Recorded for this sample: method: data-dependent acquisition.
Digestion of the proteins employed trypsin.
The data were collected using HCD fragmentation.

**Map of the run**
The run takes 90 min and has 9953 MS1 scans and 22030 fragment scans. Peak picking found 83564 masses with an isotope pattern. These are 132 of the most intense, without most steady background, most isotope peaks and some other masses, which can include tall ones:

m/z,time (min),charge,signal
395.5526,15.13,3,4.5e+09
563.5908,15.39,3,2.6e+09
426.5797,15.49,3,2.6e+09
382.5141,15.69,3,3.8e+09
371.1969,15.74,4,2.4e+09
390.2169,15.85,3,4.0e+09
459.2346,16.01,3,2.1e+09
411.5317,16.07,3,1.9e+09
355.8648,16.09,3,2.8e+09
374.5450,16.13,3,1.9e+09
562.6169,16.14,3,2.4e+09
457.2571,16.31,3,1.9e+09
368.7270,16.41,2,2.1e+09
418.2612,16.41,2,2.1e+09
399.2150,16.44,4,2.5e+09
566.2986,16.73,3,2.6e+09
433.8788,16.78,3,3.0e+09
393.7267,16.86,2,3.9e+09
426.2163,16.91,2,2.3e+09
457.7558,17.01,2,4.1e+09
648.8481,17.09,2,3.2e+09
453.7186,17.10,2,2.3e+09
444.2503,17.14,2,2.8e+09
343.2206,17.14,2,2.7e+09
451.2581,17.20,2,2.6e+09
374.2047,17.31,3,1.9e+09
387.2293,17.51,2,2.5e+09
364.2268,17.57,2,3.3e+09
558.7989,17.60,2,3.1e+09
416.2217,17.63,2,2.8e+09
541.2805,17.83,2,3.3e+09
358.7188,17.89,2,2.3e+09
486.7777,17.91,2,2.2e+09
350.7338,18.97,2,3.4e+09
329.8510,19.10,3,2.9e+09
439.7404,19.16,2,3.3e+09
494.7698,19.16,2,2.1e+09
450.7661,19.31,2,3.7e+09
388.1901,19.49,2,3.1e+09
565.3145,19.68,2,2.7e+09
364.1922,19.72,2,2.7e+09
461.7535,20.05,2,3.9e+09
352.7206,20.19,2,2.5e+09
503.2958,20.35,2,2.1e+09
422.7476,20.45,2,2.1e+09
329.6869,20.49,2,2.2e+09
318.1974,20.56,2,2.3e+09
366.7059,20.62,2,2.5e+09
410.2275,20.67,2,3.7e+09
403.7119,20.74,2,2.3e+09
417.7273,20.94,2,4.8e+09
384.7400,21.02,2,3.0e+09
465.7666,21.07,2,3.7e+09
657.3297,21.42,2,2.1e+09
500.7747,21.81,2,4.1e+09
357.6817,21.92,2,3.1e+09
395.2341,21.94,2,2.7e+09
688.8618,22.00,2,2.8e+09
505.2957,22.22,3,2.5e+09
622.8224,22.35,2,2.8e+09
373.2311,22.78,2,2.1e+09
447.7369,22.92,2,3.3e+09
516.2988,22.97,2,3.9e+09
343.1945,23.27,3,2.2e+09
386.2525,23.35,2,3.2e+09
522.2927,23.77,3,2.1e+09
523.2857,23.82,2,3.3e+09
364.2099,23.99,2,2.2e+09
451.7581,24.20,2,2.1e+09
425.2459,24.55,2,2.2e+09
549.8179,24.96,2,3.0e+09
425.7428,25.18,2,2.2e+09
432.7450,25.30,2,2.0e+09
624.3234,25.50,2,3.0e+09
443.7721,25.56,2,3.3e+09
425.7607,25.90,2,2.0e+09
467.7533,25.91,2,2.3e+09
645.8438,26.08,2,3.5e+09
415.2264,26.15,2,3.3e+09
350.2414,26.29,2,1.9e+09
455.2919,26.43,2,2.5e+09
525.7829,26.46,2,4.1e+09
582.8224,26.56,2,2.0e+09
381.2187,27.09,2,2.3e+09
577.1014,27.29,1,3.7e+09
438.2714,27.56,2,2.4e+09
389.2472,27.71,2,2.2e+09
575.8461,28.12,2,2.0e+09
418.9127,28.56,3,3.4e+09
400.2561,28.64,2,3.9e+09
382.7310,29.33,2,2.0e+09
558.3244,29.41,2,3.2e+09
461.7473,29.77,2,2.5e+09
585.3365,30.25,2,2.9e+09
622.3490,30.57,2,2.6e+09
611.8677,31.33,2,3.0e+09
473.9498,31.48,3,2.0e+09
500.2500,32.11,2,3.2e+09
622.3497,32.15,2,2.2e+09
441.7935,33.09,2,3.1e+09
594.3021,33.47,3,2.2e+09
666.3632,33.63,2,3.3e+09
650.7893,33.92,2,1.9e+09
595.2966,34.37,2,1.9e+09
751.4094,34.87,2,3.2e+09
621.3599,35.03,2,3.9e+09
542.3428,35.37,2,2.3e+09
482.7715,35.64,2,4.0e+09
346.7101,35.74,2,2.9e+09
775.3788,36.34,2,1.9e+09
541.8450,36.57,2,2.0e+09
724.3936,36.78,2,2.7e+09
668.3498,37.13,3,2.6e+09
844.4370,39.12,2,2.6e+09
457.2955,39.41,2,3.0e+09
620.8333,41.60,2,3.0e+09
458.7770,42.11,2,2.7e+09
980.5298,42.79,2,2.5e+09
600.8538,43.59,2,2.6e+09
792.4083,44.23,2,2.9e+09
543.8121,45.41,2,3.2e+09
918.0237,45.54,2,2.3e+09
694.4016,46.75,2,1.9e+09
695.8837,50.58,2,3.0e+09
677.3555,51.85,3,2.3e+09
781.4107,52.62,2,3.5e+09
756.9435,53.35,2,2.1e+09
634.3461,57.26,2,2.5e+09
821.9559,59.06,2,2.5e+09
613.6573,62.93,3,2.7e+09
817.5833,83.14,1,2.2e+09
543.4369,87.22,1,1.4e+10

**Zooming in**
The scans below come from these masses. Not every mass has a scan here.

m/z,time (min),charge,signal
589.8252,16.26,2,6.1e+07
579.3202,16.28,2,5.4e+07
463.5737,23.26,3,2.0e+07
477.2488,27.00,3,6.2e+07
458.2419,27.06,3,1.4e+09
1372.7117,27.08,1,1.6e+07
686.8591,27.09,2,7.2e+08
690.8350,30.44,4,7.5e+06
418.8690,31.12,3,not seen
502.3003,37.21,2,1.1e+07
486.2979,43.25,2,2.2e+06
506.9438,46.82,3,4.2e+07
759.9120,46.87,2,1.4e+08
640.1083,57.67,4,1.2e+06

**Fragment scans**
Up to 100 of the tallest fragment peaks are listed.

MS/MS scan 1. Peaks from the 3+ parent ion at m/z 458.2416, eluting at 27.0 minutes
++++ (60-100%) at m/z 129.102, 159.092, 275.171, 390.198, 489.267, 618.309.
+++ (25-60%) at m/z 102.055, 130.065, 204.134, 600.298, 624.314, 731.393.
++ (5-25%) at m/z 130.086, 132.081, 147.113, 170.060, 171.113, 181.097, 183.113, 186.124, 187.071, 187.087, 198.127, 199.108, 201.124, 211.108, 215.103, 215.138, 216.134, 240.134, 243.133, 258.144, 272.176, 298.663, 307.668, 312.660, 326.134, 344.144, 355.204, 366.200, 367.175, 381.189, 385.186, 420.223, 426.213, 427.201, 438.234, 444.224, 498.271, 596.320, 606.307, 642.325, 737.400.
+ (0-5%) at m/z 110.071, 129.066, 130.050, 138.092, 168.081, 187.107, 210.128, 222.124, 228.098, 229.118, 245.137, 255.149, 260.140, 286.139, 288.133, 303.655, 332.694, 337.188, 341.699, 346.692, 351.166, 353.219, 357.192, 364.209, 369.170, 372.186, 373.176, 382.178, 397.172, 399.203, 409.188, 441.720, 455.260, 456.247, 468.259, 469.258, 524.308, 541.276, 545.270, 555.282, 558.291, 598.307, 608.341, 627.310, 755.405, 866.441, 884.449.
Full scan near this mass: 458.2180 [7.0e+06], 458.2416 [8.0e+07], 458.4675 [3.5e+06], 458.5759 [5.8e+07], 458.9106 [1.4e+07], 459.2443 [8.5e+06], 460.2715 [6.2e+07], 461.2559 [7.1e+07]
Peaks accounted for:
| m/z | ion |
|---|---|
| 147.113 | y(1) +K |
| 204.134 | y(2) +G |
| 275.171 | y(3) +A |
| 138.092 | y(3)^2 |
| 390.198 | y(4) +D |
| 489.267 | y(5) +V |
| 245.137 | y(5)^2 |
| 618.309 | y(6) +E |
| 731.393 | y(7) +L |
| 366.200 | y(7)^2 |
| 558.291 | y(10)^2 +PTW |
| 258.144 | b(2) +EK |
| 456.247 | b(4) +PT |
| 642.325 | b(5) +W |
| 755.405 | b(6) +L |
| 884.449 | b(7) +E |
| 129.102 | y(1)-H2O |
| 130.086 | y(1)-NH3 |
| 186.124 | y(2)-H2O |
| 187.107 | y(2)-NH3 |
| 372.186 | y(4)-H2O |
| 187.087 | y(4)-NH3^2 |
| 600.298 | y(6)-H2O |
| 357.192 | y(7)-H2O^2 |
| 240.134 | b(2)-H2O |
| 337.188 | b(3)-H2O |
| 438.234 | b(4)-H2O |
| 624.314 | b(5)-H2O |
| 312.660 | b(5)-H2O^2 |
| 737.400 | b(6)-H2O |
| 866.441 | b(7)-H2O |
| 102.055 | a(1) |
| 129.066 | int(AG) |
| 171.113 | int(PT-CO) |
| 181.097 | int(PT-H2O) |
| 187.071 | int(DA) |
| 199.108 | int(PT) |
| 201.124 | int(EV-CO) |
| 211.108 | int(EV-H2O) |
| 215.103 | int(VD) |
| 215.138 | int(LE-CO) |
| 229.118 | int(EV) |
| 243.133 | int(LE) |
| 260.140 | int(TW-CO) |
| 286.139 | int(VDA) |
| 288.133 | int(TW) |
| 326.134 | int(EVD-H2O) |
| 344.144 | int(EVD) |
| 367.175 | int(PTW-H2O) |
| 385.186 | int(PTW) |
| 498.271 | int(PTWL) |
| 627.310 | int(PTWLE) |
| 159.092 | Imm-W |
First choice: EKPTWLEVDAGK
Assignment confidence: 0.99

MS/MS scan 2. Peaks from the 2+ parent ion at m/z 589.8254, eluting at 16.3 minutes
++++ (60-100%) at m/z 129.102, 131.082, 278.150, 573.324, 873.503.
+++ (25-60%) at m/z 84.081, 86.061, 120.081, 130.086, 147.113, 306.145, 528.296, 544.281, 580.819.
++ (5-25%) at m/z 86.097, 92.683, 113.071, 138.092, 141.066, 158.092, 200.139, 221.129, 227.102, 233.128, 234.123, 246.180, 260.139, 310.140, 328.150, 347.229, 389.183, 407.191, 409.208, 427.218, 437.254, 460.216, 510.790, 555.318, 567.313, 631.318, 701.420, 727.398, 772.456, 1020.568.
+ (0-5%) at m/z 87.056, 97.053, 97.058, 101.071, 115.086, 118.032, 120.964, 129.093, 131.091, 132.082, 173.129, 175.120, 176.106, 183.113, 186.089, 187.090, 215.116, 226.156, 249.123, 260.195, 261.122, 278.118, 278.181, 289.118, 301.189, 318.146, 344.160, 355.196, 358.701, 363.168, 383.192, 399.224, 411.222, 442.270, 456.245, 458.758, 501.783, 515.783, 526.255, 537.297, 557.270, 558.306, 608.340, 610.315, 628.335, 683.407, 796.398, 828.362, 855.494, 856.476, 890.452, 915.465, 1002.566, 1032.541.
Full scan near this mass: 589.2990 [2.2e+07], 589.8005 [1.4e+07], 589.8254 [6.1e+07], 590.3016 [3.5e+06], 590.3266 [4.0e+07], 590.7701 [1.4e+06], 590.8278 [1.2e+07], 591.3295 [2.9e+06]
Peaks accounted for:
| m/z | ion |
|---|---|
| 147.113 | y(1) +K |
| 246.180 | y(2) +V |
| 347.229 | y(3) +T |
| 573.324 | y(5) +PE |
| 701.420 | y(6) +K |
| 772.456 | y(7) +A |
| 873.503 | y(8) +T |
| 437.254 | y(8)^2 |
| 1020.568 | y(9) +F |
| 510.790 | y(9)^2 |
| 306.145 | b(2) +[+57.0215]-TF |
| 407.191 | b(3) +T |
| 1032.541 | b(9) |
| 129.102 | y(1)-H2O |
| 130.086 | y(1)-NH3 |
| 555.318 | y(5)-H2O |
| 683.407 | y(6)-H2O |
| 855.494 | y(8)-H2O |
| 856.476 | y(8)-NH3 |
| 1002.566 | y(9)-H2O |
| 501.783 | y(9)-H2O^2 |
| 389.183 | b(3)-H2O |
| 460.216 | b(4)-H2O |
| 915.465 | b(8)-H2O |
| 131.082 | a(1) |
| 278.150 | a(2) |
| 580.819 | prec-H2O^2 |
| 200.139 | int(AK) |
| 221.129 | int(FT-CO) |
| 226.156 | int(KP) |
| 227.102 | int(PE) |
| 249.123 | int(FT) |
| 301.189 | int(TAK) |
| 310.140 | int(PET-H2O) |
| 328.150 | int(PET) |
| 355.196 | int(KPE) |
| 427.218 | int(PETV) |
| 456.245 | int(KPET) |
| 84.081 | Imm-K-NH3 |
| 120.081 | Imm-F |
| 131.091 | y(1)-NH3 isotope |
First choice: [+57.0215]-TFTAKPETVK
Assignment confidence: 0.70

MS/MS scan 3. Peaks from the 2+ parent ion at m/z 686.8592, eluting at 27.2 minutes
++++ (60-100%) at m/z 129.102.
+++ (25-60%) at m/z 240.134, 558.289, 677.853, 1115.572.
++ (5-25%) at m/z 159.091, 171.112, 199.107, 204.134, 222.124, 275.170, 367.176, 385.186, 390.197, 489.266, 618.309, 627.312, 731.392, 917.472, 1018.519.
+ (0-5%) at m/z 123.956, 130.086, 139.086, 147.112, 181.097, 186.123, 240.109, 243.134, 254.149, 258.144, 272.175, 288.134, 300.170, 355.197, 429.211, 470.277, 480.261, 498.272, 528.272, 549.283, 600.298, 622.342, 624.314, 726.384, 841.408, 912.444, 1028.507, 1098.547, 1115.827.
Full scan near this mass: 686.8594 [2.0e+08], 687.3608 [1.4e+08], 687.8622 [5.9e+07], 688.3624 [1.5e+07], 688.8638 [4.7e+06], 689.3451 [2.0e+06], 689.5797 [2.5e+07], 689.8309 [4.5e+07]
The same neutral mass as scan 1, in a different charge state and at about the same time. The peaks in common include that scan's y(1), y(2), y(3), y(4), y(5), y(6), y(7) and y(10)^2.
Peaks accounted for:
| m/z | ion |
|---|---|
| 147.112 | y(1) +K |
| 204.134 | y(2) +G |
| 275.170 | y(3) +A |
| 390.197 | y(4) +D |
| 489.266 | y(5) +V |
| 618.309 | y(6) +E |
| 731.392 | y(7) +L |
| 917.472 | y(8) +W |
| 1018.519 | y(9) +T |
| 1115.572 | y(10) +P |
| 558.289 | y(10)^2 |
| 622.342 | y(11)^2 +K |
| 258.144 | b(2) +EK |
| 355.197 | b(3) +P |
| 1098.547 | b(9) |
| 129.102 | y(1)-H2O |
| 130.086 | y(1)-NH3 |
| 186.123 | y(2)-H2O |
| 600.298 | y(6)-H2O |
| 549.283 | y(10)-H2O^2 |
| 240.134 | b(2)-H2O |
| 624.314 | b(5)-H2O |
| 677.853 | prec-H2O^2 |
| 171.112 | int(PT-CO) |
| 181.097 | int(PT-H2O) |
| 199.107 | int(PT) |
| 243.134 | int(LE) |
| 272.175 | int(WL-CO) |
| 288.134 | int(TW) |
| 300.170 | int(WL) |
| 367.176 | int(PTW-H2O) |
| 385.186 | int(PTW) |
| 429.211 | int(WLE) |
| 498.272 | int(PTWL) |
| 627.312 | int(PTWLE) |
| 726.384 | int(PTWLEV) |
| 159.091 | Imm-W |
First choice: EKPTWLEVDAGK
Assignment confidence: 0.99

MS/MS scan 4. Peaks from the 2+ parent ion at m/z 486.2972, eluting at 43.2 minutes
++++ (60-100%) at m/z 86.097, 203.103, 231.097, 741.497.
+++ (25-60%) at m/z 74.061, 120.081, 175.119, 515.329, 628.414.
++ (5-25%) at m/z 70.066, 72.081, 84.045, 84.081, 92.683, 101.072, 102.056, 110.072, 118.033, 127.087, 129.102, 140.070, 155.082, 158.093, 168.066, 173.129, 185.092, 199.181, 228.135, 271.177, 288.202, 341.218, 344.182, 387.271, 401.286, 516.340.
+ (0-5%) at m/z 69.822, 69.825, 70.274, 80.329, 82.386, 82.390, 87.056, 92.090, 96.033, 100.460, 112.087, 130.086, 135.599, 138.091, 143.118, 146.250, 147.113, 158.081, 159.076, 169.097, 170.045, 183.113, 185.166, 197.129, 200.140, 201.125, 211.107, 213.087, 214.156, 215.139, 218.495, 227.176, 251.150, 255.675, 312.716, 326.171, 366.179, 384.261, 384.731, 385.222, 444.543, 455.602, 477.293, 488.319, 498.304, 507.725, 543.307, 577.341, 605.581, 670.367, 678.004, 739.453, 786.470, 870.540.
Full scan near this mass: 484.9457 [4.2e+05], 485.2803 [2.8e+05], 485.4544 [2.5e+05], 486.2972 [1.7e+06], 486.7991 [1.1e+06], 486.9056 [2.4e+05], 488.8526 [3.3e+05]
Peaks accounted for:
| m/z | ion |
|---|---|
| 175.119 | y(1) +R |
| 288.202 | y(2) +L |
| 401.286 | y(3) +L |
| 515.329 | y(4) +N |
| 628.414 | y(5) +L |
| 741.497 | y(6) +L |
| 870.540 | y(7) +E |
| 231.097 | b(2) +TE |
| 344.182 | b(3) +L |
| 158.093 | y(1)-NH3 |
| 271.177 | y(2)-NH3 |
| 384.261 | y(3)-NH3 |
| 498.304 | y(4)-NH3 |
| 213.087 | b(2)-H2O |
| 326.171 | b(3)-H2O |
| 74.061 | a(1) |
| 203.103 | a(2) |
| 477.293 | prec-H2O^2 |
| 199.181 | int(LL-CO) |
| 200.140 | int(LN-CO) |
| 227.176 | int(LL) |
| 228.135 | int(LN) |
| 341.218 | int(LLN) |
| 84.045 | Imm-E-H2O |
| 86.097 | Imm-L/I |
| 87.056 | Imm-N |
| 102.056 | Imm-E |
| 112.087 | Imm-R-NH3 |
First choice: TELLNLLR
Assignment confidence: 0.99

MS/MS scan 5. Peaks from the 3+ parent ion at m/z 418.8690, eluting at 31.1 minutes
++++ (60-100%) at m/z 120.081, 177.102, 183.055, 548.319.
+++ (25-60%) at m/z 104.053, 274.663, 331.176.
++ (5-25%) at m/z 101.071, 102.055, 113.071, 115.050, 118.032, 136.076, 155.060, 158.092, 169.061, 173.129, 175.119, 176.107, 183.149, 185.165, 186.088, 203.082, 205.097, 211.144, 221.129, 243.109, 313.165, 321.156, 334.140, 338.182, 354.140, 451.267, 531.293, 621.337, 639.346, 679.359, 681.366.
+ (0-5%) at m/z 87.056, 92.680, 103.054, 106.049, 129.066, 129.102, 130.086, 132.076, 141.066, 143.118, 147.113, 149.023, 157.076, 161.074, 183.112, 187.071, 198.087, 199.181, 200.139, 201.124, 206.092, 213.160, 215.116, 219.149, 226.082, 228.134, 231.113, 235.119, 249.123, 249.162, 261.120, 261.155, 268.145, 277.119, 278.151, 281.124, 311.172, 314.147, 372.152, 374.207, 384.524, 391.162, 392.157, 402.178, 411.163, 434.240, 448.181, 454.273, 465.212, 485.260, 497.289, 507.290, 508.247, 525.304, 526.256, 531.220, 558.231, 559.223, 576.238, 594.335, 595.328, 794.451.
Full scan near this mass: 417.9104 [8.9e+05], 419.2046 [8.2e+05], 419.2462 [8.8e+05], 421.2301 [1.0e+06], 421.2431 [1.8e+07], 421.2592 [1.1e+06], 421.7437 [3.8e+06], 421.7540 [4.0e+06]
Peaks accounted for:
| m/z | ion |
|---|---|
| 175.119 | y(1) +R |
| 338.182 | y(2) +Y |
| 451.267 | y(3) +L |
| 548.319 | y(4) +P |
| 274.663 | y(4)^2 |
| 679.359 | y(5) +M |
| 205.097 | b(2) +GF |
| 334.140 | b(3) +E |
| 391.162 | b(4) +G |
| 448.181 | b(5) +G |
| 576.238 | b(6) +Q |
| 158.092 | y(1)-NH3 |
| 321.156 | y(2)-NH3 |
| 434.240 | y(3)-NH3 |
| 531.293 | y(4)-NH3 |
| 558.231 | b(6)-H2O |
| 177.102 | a(2) |
| 87.056 | int(GG-CO) |
| 115.050 | int(GG) |
| 169.061 | int(EG-H2O) |
| 183.149 | int(PL-CO) |
| 186.088 | int(GQ) |
| 187.071 | int(EG) |
| 211.144 | int(PL) |
| 243.109 | int(GGQ) |
| 249.123 | int(FE-CO) |
| 277.119 | int(FE) |
| 372.152 | int(EGGQ) |
| 374.207 | int(PLY) |
| 101.071 | Imm-Q |
| 102.055 | Imm-E |
| 104.053 | Imm-M |
| 120.081 | Imm-F |
| 136.076 | Imm-Y |
First choice: GFEGGQMPLYR
Assignment confidence: 0.85
Other candidates: GFEGGQMPIYR - 0.10

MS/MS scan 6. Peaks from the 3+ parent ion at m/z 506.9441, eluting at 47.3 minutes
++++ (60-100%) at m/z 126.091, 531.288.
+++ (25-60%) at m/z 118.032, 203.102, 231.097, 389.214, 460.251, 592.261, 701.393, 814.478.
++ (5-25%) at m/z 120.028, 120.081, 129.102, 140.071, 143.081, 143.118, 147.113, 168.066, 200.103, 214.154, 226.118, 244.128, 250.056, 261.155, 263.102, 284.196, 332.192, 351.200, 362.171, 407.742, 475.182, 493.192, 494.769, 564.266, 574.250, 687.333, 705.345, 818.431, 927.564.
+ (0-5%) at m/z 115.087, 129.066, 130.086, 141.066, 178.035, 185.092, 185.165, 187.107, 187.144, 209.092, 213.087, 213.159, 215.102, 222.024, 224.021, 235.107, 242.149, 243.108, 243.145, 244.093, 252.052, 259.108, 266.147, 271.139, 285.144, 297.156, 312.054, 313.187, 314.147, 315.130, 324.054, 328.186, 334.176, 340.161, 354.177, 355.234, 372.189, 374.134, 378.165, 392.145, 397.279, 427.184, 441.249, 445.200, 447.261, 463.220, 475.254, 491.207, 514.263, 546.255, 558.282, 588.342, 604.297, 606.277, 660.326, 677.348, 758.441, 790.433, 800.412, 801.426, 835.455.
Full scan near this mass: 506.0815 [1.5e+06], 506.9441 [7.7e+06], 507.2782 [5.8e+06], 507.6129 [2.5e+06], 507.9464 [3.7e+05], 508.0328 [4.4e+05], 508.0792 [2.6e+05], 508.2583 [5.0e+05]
Peaks accounted for:
| m/z | ion |
|---|---|
| 147.113 | y(1) +K |
| 261.155 | y(2) +N |
| 332.192 | y(3) +A |
| 389.214 | y(4) +G |
| 460.251 | y(5) +A |
| 531.288 | y(6) +A |
| 266.147 | y(6)^2 |
| 701.393 | y(7) +K[+42.0106] |
| 351.200 | y(7)^2 |
| 814.478 | y(8) +L |
| 407.742 | y(8)^2 |
| 927.564 | y(9) +I |
| 231.097 | b(2) +TE |
| 378.165 | b(3) +F |
| 493.192 | b(4) +D |
| 592.261 | b(5) +V |
| 705.345 | b(6) +I |
| 818.431 | b(7) +L |
| 494.769 | b(8)^2 +K[+42.0106] |
| 129.102 | y(1)-H2O |
| 130.086 | y(1)-NH3 |
| 243.145 | y(2)-H2O |
| 244.128 | y(2)-NH3 |
| 372.189 | y(4)-NH3 |
| 514.263 | y(6)-NH3 |
| 213.087 | b(2)-H2O |
| 475.182 | b(4)-H2O |
| 574.250 | b(5)-H2O |
| 687.333 | b(6)-H2O |
| 800.412 | b(7)-H2O |
| 203.102 | a(2) |
| 564.266 | a(5) |
| 677.348 | a(6) |
| 790.433 | a(7) |
| 115.087 | int(AA-CO) |
| 129.066 | int(AG) |
| 143.081 | int(AA) |
| 185.165 | int(VI-CO) |
| 187.107 | int(DV-CO) |
| 200.103 | int(AAG) |
| 213.159 | int(VI) |
| 214.154 | int(K[+42.0106]A-CO) |
| 215.102 | int(DV) |
| 235.107 | int(FD-CO) |
| 242.149 | int(K[+42.0106]A) |
| 243.108 | int(GAN) |
| 263.102 | int(FD) |
| 271.139 | int(AAGA) |
| 284.196 | int(LK[+42.0106]) |
| 313.187 | int(K[+42.0106]AA) |
| 314.147 | int(AGAN) |
| 328.186 | int(DVI) |
| 355.234 | int(LK[+42.0106]A) |
| 362.171 | int(FDV) |
| 374.134 | int(EFD-H2O) |
| 392.145 | int(EFD) |
| 397.279 | int(ILK[+42.0106]) |
| 475.254 | int(FDVI) |
| 120.081 | Imm-F |
| 126.091 | Imm-K(ac)-NH3 |
| 143.118 | Imm-K(ac) |
First choice: TEFDVILK[+42.0106]AAGANK
Assignment confidence: 0.90

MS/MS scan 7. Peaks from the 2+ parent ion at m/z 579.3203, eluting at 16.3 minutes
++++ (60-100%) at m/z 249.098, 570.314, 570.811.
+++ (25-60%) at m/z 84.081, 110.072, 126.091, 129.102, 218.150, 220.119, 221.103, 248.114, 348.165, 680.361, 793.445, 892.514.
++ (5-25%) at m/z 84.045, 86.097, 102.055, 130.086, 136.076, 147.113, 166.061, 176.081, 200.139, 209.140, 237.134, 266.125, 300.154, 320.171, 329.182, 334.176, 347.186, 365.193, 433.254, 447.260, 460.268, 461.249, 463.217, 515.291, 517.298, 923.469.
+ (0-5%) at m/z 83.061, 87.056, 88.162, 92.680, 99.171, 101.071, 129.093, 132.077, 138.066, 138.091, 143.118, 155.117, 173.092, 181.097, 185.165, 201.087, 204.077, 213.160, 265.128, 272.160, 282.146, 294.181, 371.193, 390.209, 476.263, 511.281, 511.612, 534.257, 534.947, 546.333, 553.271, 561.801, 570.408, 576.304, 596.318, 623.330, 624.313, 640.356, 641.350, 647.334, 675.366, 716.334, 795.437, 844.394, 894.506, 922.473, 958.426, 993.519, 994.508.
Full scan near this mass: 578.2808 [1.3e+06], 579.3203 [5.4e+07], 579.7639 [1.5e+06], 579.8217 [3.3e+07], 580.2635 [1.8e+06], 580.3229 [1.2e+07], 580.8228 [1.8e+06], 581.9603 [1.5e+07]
Peaks accounted for:
| m/z | ion |
|---|---|
| 147.113 | y(1) +K |
| 218.150 | y(2) +A |
| 517.298 | y(4) +K[+42.0106]E |
| 680.361 | y(5) +Y |
| 793.445 | y(6) +L |
| 892.514 | y(7) +V |
| 515.291 | y(8)^2 +H |
| 266.125 | b(2) +QH |
| 365.193 | b(3) +V |
| 129.102 | y(1)-H2O |
| 130.086 | y(1)-NH3 |
| 200.139 | y(2)-H2O |
| 329.182 | y(3)-H2O |
| 248.114 | b(2)-H2O |
| 249.098 | b(2)-NH3 |
| 348.165 | b(3)-NH3 |
| 460.268 | b(4)-H2O |
| 461.249 | b(4)-NH3 |
| 623.330 | b(5)-H2O |
| 624.313 | b(5)-NH3 |
| 922.473 | b(7)-H2O |
| 923.469 | b(7)-NH3 |
| 993.519 | b(8)-H2O |
| 994.508 | b(8)-NH3 |
| 101.071 | a(1) |
| 570.314 | prec-H2O^2 |
| 570.811 | prec-NH3^2 |
| 173.092 | int(EA-CO) |
| 185.165 | int(VL-CO) |
| 201.087 | int(EA) |
| 209.140 | int(HV-CO) |
| 213.160 | int(VL) |
| 237.134 | int(HV) |
| 272.160 | int(K[+42.0106]E-CO) |
| 282.146 | int(K[+42.0106]E-H2O) |
| 300.154 | int(K[+42.0106]E) |
| 334.176 | int(YK[+42.0106]) |
| 371.193 | int(K[+42.0106]EA) |
| 447.260 | int(LYK[+42.0106]) |
| 463.217 | int(YK[+42.0106]E) |
| 534.257 | int(YK[+42.0106]EA) |
| 576.304 | int(LYK[+42.0106]E) |
| 84.045 | Imm-E-H2O |
| 84.081 | Imm-K-NH3 |
| 86.097 | Imm-L/I |
| 102.055 | Imm-E |
| 110.072 | Imm-H |
| 126.091 | Imm-K(ac)-NH3 |
| 136.076 | Imm-Y |
| 143.118 | Imm-K(ac) |
First choice: QHVLYK[+42.0106]EAK
Assignment confidence: 0.45
Other candidates: QHVIYK[+42.0106]EAK - 0.45

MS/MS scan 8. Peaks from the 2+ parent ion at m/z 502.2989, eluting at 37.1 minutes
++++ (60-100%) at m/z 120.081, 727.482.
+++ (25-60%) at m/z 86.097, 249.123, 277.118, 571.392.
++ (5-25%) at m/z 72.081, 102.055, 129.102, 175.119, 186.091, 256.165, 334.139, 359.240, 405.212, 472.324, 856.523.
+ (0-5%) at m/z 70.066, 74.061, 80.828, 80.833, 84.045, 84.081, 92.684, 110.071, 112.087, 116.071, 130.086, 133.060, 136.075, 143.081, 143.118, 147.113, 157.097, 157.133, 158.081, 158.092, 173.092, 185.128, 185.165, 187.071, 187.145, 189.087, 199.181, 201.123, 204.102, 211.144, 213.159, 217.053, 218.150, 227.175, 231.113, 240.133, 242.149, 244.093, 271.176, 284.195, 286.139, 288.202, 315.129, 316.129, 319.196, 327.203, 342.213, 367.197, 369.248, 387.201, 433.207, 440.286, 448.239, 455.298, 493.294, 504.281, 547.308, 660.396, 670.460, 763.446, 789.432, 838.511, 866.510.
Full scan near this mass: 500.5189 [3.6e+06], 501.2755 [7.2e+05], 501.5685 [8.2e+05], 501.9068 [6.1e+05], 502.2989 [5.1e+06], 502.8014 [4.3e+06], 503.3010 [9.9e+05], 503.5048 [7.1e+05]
Peaks accounted for:
| m/z | ion |
|---|---|
| 175.119 | y(1) +R |
| 288.202 | y(2) +I |
| 359.240 | y(3) +A |
| 472.324 | y(4) +I |
| 571.392 | y(5) +V |
| 670.460 | y(6) +V |
| 727.482 | y(7) +G |
| 856.523 | y(8) +E |
| 277.118 | b(2) +FE |
| 334.139 | b(3) +G |
| 433.207 | b(4) +V |
| 158.092 | y(1)-NH3 |
| 271.176 | y(2)-NH3 |
| 342.213 | y(3)-NH3 |
| 455.298 | y(4)-NH3 |
| 838.511 | y(8)-H2O |
| 316.129 | b(3)-H2O |
| 249.123 | a(2) |
| 405.212 | a(4) |
| 493.294 | prec-H2O^2 |
| 129.102 | int(GV-CO) |
| 157.097 | int(GV) |
| 157.133 | int(IA-CO) |
| 185.128 | int(IA) |
| 185.165 | int(VI-CO) |
| 187.071 | int(EG) |
| 213.159 | int(VI) |
| 256.165 | int(GVV) |
| 284.195 | int(VIA) |
| 286.139 | int(EGV) |
| 369.248 | int(GVVI) |
| 72.081 | Imm-V |
| 84.045 | Imm-E-H2O |
| 86.097 | Imm-L/I |
| 102.055 | Imm-E |
| 112.087 | Imm-R-NH3 |
| 120.081 | Imm-F |
First choice: FEGVVIAIR
Assignment confidence: 0.99

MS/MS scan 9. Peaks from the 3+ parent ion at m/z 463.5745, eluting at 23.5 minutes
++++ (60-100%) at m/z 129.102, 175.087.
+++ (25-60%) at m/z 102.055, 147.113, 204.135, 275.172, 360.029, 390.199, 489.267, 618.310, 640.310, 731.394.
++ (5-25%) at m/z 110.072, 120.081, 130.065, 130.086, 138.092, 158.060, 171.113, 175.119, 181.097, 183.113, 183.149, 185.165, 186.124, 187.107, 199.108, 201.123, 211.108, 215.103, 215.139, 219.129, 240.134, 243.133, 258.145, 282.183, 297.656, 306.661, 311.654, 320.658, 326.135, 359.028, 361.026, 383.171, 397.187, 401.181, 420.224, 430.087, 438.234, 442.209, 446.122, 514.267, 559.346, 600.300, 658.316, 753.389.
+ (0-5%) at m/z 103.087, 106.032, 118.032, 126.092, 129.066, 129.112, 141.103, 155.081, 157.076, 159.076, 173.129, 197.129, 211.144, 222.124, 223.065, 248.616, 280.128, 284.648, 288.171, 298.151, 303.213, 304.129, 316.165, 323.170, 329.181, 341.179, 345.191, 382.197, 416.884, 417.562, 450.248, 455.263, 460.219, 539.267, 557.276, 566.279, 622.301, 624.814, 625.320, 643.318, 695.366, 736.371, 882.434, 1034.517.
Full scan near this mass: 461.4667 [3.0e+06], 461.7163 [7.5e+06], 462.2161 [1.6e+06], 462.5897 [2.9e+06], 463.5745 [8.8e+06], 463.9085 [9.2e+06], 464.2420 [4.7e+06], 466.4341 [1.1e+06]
Relative to scan 3, this peptide measures about 16.00 Da heavier. The peaks in common include that scan's b(2), y(1), y(2), y(3), y(4), y(5), y(6) and y(7). Moved by the same mass: scan 3's y(9) to 1034.517.
Peaks accounted for:
| m/z | ion |
|---|---|
| 147.113 | y(1) +K |
| 204.135 | y(2) +G |
| 275.172 | y(3) +A |
| 138.092 | y(3)^2 |
| 390.199 | y(4) +D |
| 489.267 | y(5) +V |
| 618.310 | y(6) +E |
| 731.394 | y(7) +L |
| 1034.517 | y(9) +TW[+15.9949] |
| 258.145 | b(2) +EK |
| 658.316 | b(5) +PTW[+15.9949] |
| 129.102 | y(1)-H2O |
| 130.086 | y(1)-NH3 |
| 186.124 | y(2)-H2O |
| 187.107 | y(2)-NH3 |
| 600.300 | y(6)-H2O |
| 240.134 | b(2)-H2O |
| 438.234 | b(4)-H2O |
| 640.310 | b(5)-H2O |
| 320.658 | b(5)-H2O^2 |
| 753.389 | b(6)-H2O |
| 882.434 | b(7)-H2O |
| 442.209 | b(7)-NH3^2 |
| 102.055 | a(1) |
| 129.066 | int(AG) |
| 171.113 | int(PT-CO) |
| 181.097 | int(PT-H2O) |
| 199.108 | int(PT) |
| 215.103 | int(VD) |
| 215.139 | int(LE-CO) |
| 243.133 | int(LE) |
| 288.171 | int(W[+15.9949]L-CO) |
| 304.129 | int(TW[+15.9949]) |
| 316.165 | int(W[+15.9949]L) |
| 383.171 | int(PTW[+15.9949]-H2O) |
| 401.181 | int(PTW[+15.9949]) |
| 514.267 | int(PTW[+15.9949]L) |
First choice: EKPTW[+15.9949]LEVDAGK
Assignment confidence: 0.75

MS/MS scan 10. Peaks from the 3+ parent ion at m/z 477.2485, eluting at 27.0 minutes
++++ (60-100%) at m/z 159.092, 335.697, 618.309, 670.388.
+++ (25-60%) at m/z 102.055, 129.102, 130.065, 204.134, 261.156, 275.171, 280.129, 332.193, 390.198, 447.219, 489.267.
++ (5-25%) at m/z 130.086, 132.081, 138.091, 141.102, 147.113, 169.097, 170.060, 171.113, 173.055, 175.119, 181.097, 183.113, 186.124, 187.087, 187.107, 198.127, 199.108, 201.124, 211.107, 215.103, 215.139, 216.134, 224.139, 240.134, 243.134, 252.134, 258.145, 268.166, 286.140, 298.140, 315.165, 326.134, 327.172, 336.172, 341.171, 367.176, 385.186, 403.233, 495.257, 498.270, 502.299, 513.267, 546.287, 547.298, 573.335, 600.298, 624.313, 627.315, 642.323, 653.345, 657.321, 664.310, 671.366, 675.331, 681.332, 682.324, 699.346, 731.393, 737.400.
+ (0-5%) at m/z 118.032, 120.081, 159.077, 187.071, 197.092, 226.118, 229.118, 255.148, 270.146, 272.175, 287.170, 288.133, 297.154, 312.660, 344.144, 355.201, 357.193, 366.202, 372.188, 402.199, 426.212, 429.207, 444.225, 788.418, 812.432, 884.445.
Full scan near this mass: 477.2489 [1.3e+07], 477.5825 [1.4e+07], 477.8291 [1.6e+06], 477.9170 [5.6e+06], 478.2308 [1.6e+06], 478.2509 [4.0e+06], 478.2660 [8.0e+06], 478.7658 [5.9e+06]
Peaks accounted for: no ion series assigned
First choice: unknown

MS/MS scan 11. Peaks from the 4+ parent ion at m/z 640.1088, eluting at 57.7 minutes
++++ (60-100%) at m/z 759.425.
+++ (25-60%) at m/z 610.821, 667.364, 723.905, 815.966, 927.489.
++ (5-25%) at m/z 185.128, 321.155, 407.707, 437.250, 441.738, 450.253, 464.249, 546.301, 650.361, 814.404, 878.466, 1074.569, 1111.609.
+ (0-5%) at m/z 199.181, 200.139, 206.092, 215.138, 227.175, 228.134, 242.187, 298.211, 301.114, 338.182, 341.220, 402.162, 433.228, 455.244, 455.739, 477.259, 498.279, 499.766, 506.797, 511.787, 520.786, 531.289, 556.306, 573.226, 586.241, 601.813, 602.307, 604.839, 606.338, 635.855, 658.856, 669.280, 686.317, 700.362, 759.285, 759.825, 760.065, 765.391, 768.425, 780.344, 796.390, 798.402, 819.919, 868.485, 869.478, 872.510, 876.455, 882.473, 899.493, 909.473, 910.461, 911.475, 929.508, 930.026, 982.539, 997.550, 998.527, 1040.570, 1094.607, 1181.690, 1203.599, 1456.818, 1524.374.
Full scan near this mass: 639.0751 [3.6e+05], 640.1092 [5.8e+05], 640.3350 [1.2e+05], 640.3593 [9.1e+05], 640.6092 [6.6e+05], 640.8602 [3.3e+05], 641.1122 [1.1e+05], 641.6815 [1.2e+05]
Peaks accounted for:
| m/z | ion |
|---|---|
| 338.182 | y(2) +YR |
| 437.250 | y(3) +V |
| 650.361 | y(5) +NV |
| 765.391 | y(6) +D |
| 878.466 | y(7) +L |
| 546.301 | y(9)^2 +GR |
| 610.821 | y(10)^2 +E |
| 667.364 | y(11)^2 +L |
| 723.905 | y(12)^2 +L |
| 759.425 | y(13)^2 +A |
| 815.966 | y(14)^2 +L |
| 872.510 | y(15)^2 +L |
| 242.187 | b(2) +LK |
| 700.362 | b(7) |
| 814.404 | b(8) +N |
| 407.707 | b(8)^2 |
| 927.489 | b(9) +L |
| 464.249 | b(9)^2 |
| 1040.570 | b(10) +L |
| 520.786 | b(10)^2 |
| 1111.609 | b(11) +A |
| 556.306 | b(11)^2 |
| 321.155 | y(2)-NH3 |
| 1074.569 | y(9)-NH3 |
| 1203.599 | y(10)-NH3 |
| 601.813 | y(10)-H2O^2 |
| 602.307 | y(10)-NH3^2 |
| 658.856 | y(11)-NH3^2 |
| 796.390 | b(8)-H2O |
| 909.473 | b(9)-H2O |
| 910.461 | b(9)-NH3 |
| 455.244 | b(9)-H2O^2 |
| 455.739 | b(9)-NH3^2 |
| 511.787 | b(10)-H2O^2 |
| 899.493 | a(9) |
| 635.855 | prec-NH3^4 |
| 185.128 | int(LA) |
| 199.181 | int(LL-CO) |
| 200.139 | int(NL-CO) |
| 227.175 | int(LL) |
| 228.134 | int(NL) |
| 298.211 | int(LLA) |
| 301.114 | int(GEN) |
| 341.220 | int(NLL) |
| 402.162 | int(NTGE) |
First choice: LKGNTGENLLALLEGRLDNVVYR
Assignment confidence: 0.99

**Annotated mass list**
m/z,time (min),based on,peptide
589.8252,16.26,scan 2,[+57.0215]-TFTAKPETVK (uncertain)
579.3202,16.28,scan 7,QHVLYK[+42.0106]EAK (I or L uncertain)
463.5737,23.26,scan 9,EKPTW[+15.9949]LEVDAGK (uncertain)
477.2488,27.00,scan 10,no label
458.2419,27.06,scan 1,EKPTWLEVDAGK
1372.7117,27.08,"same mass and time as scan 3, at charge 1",EKPTWLEVDAGK
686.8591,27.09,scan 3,EKPTWLEVDAGK
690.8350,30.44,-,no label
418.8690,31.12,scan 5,GFEGGQMPLYR
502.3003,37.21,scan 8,FEGVVIAIR
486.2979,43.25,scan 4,TELLNLLR
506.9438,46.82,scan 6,TEFDVILK[+42.0106]AAGANK
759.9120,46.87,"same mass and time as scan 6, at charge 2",TEFDVILK[+42.0106]AAGANK
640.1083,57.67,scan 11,LKGNTGENLLALLEGRLDNVVYR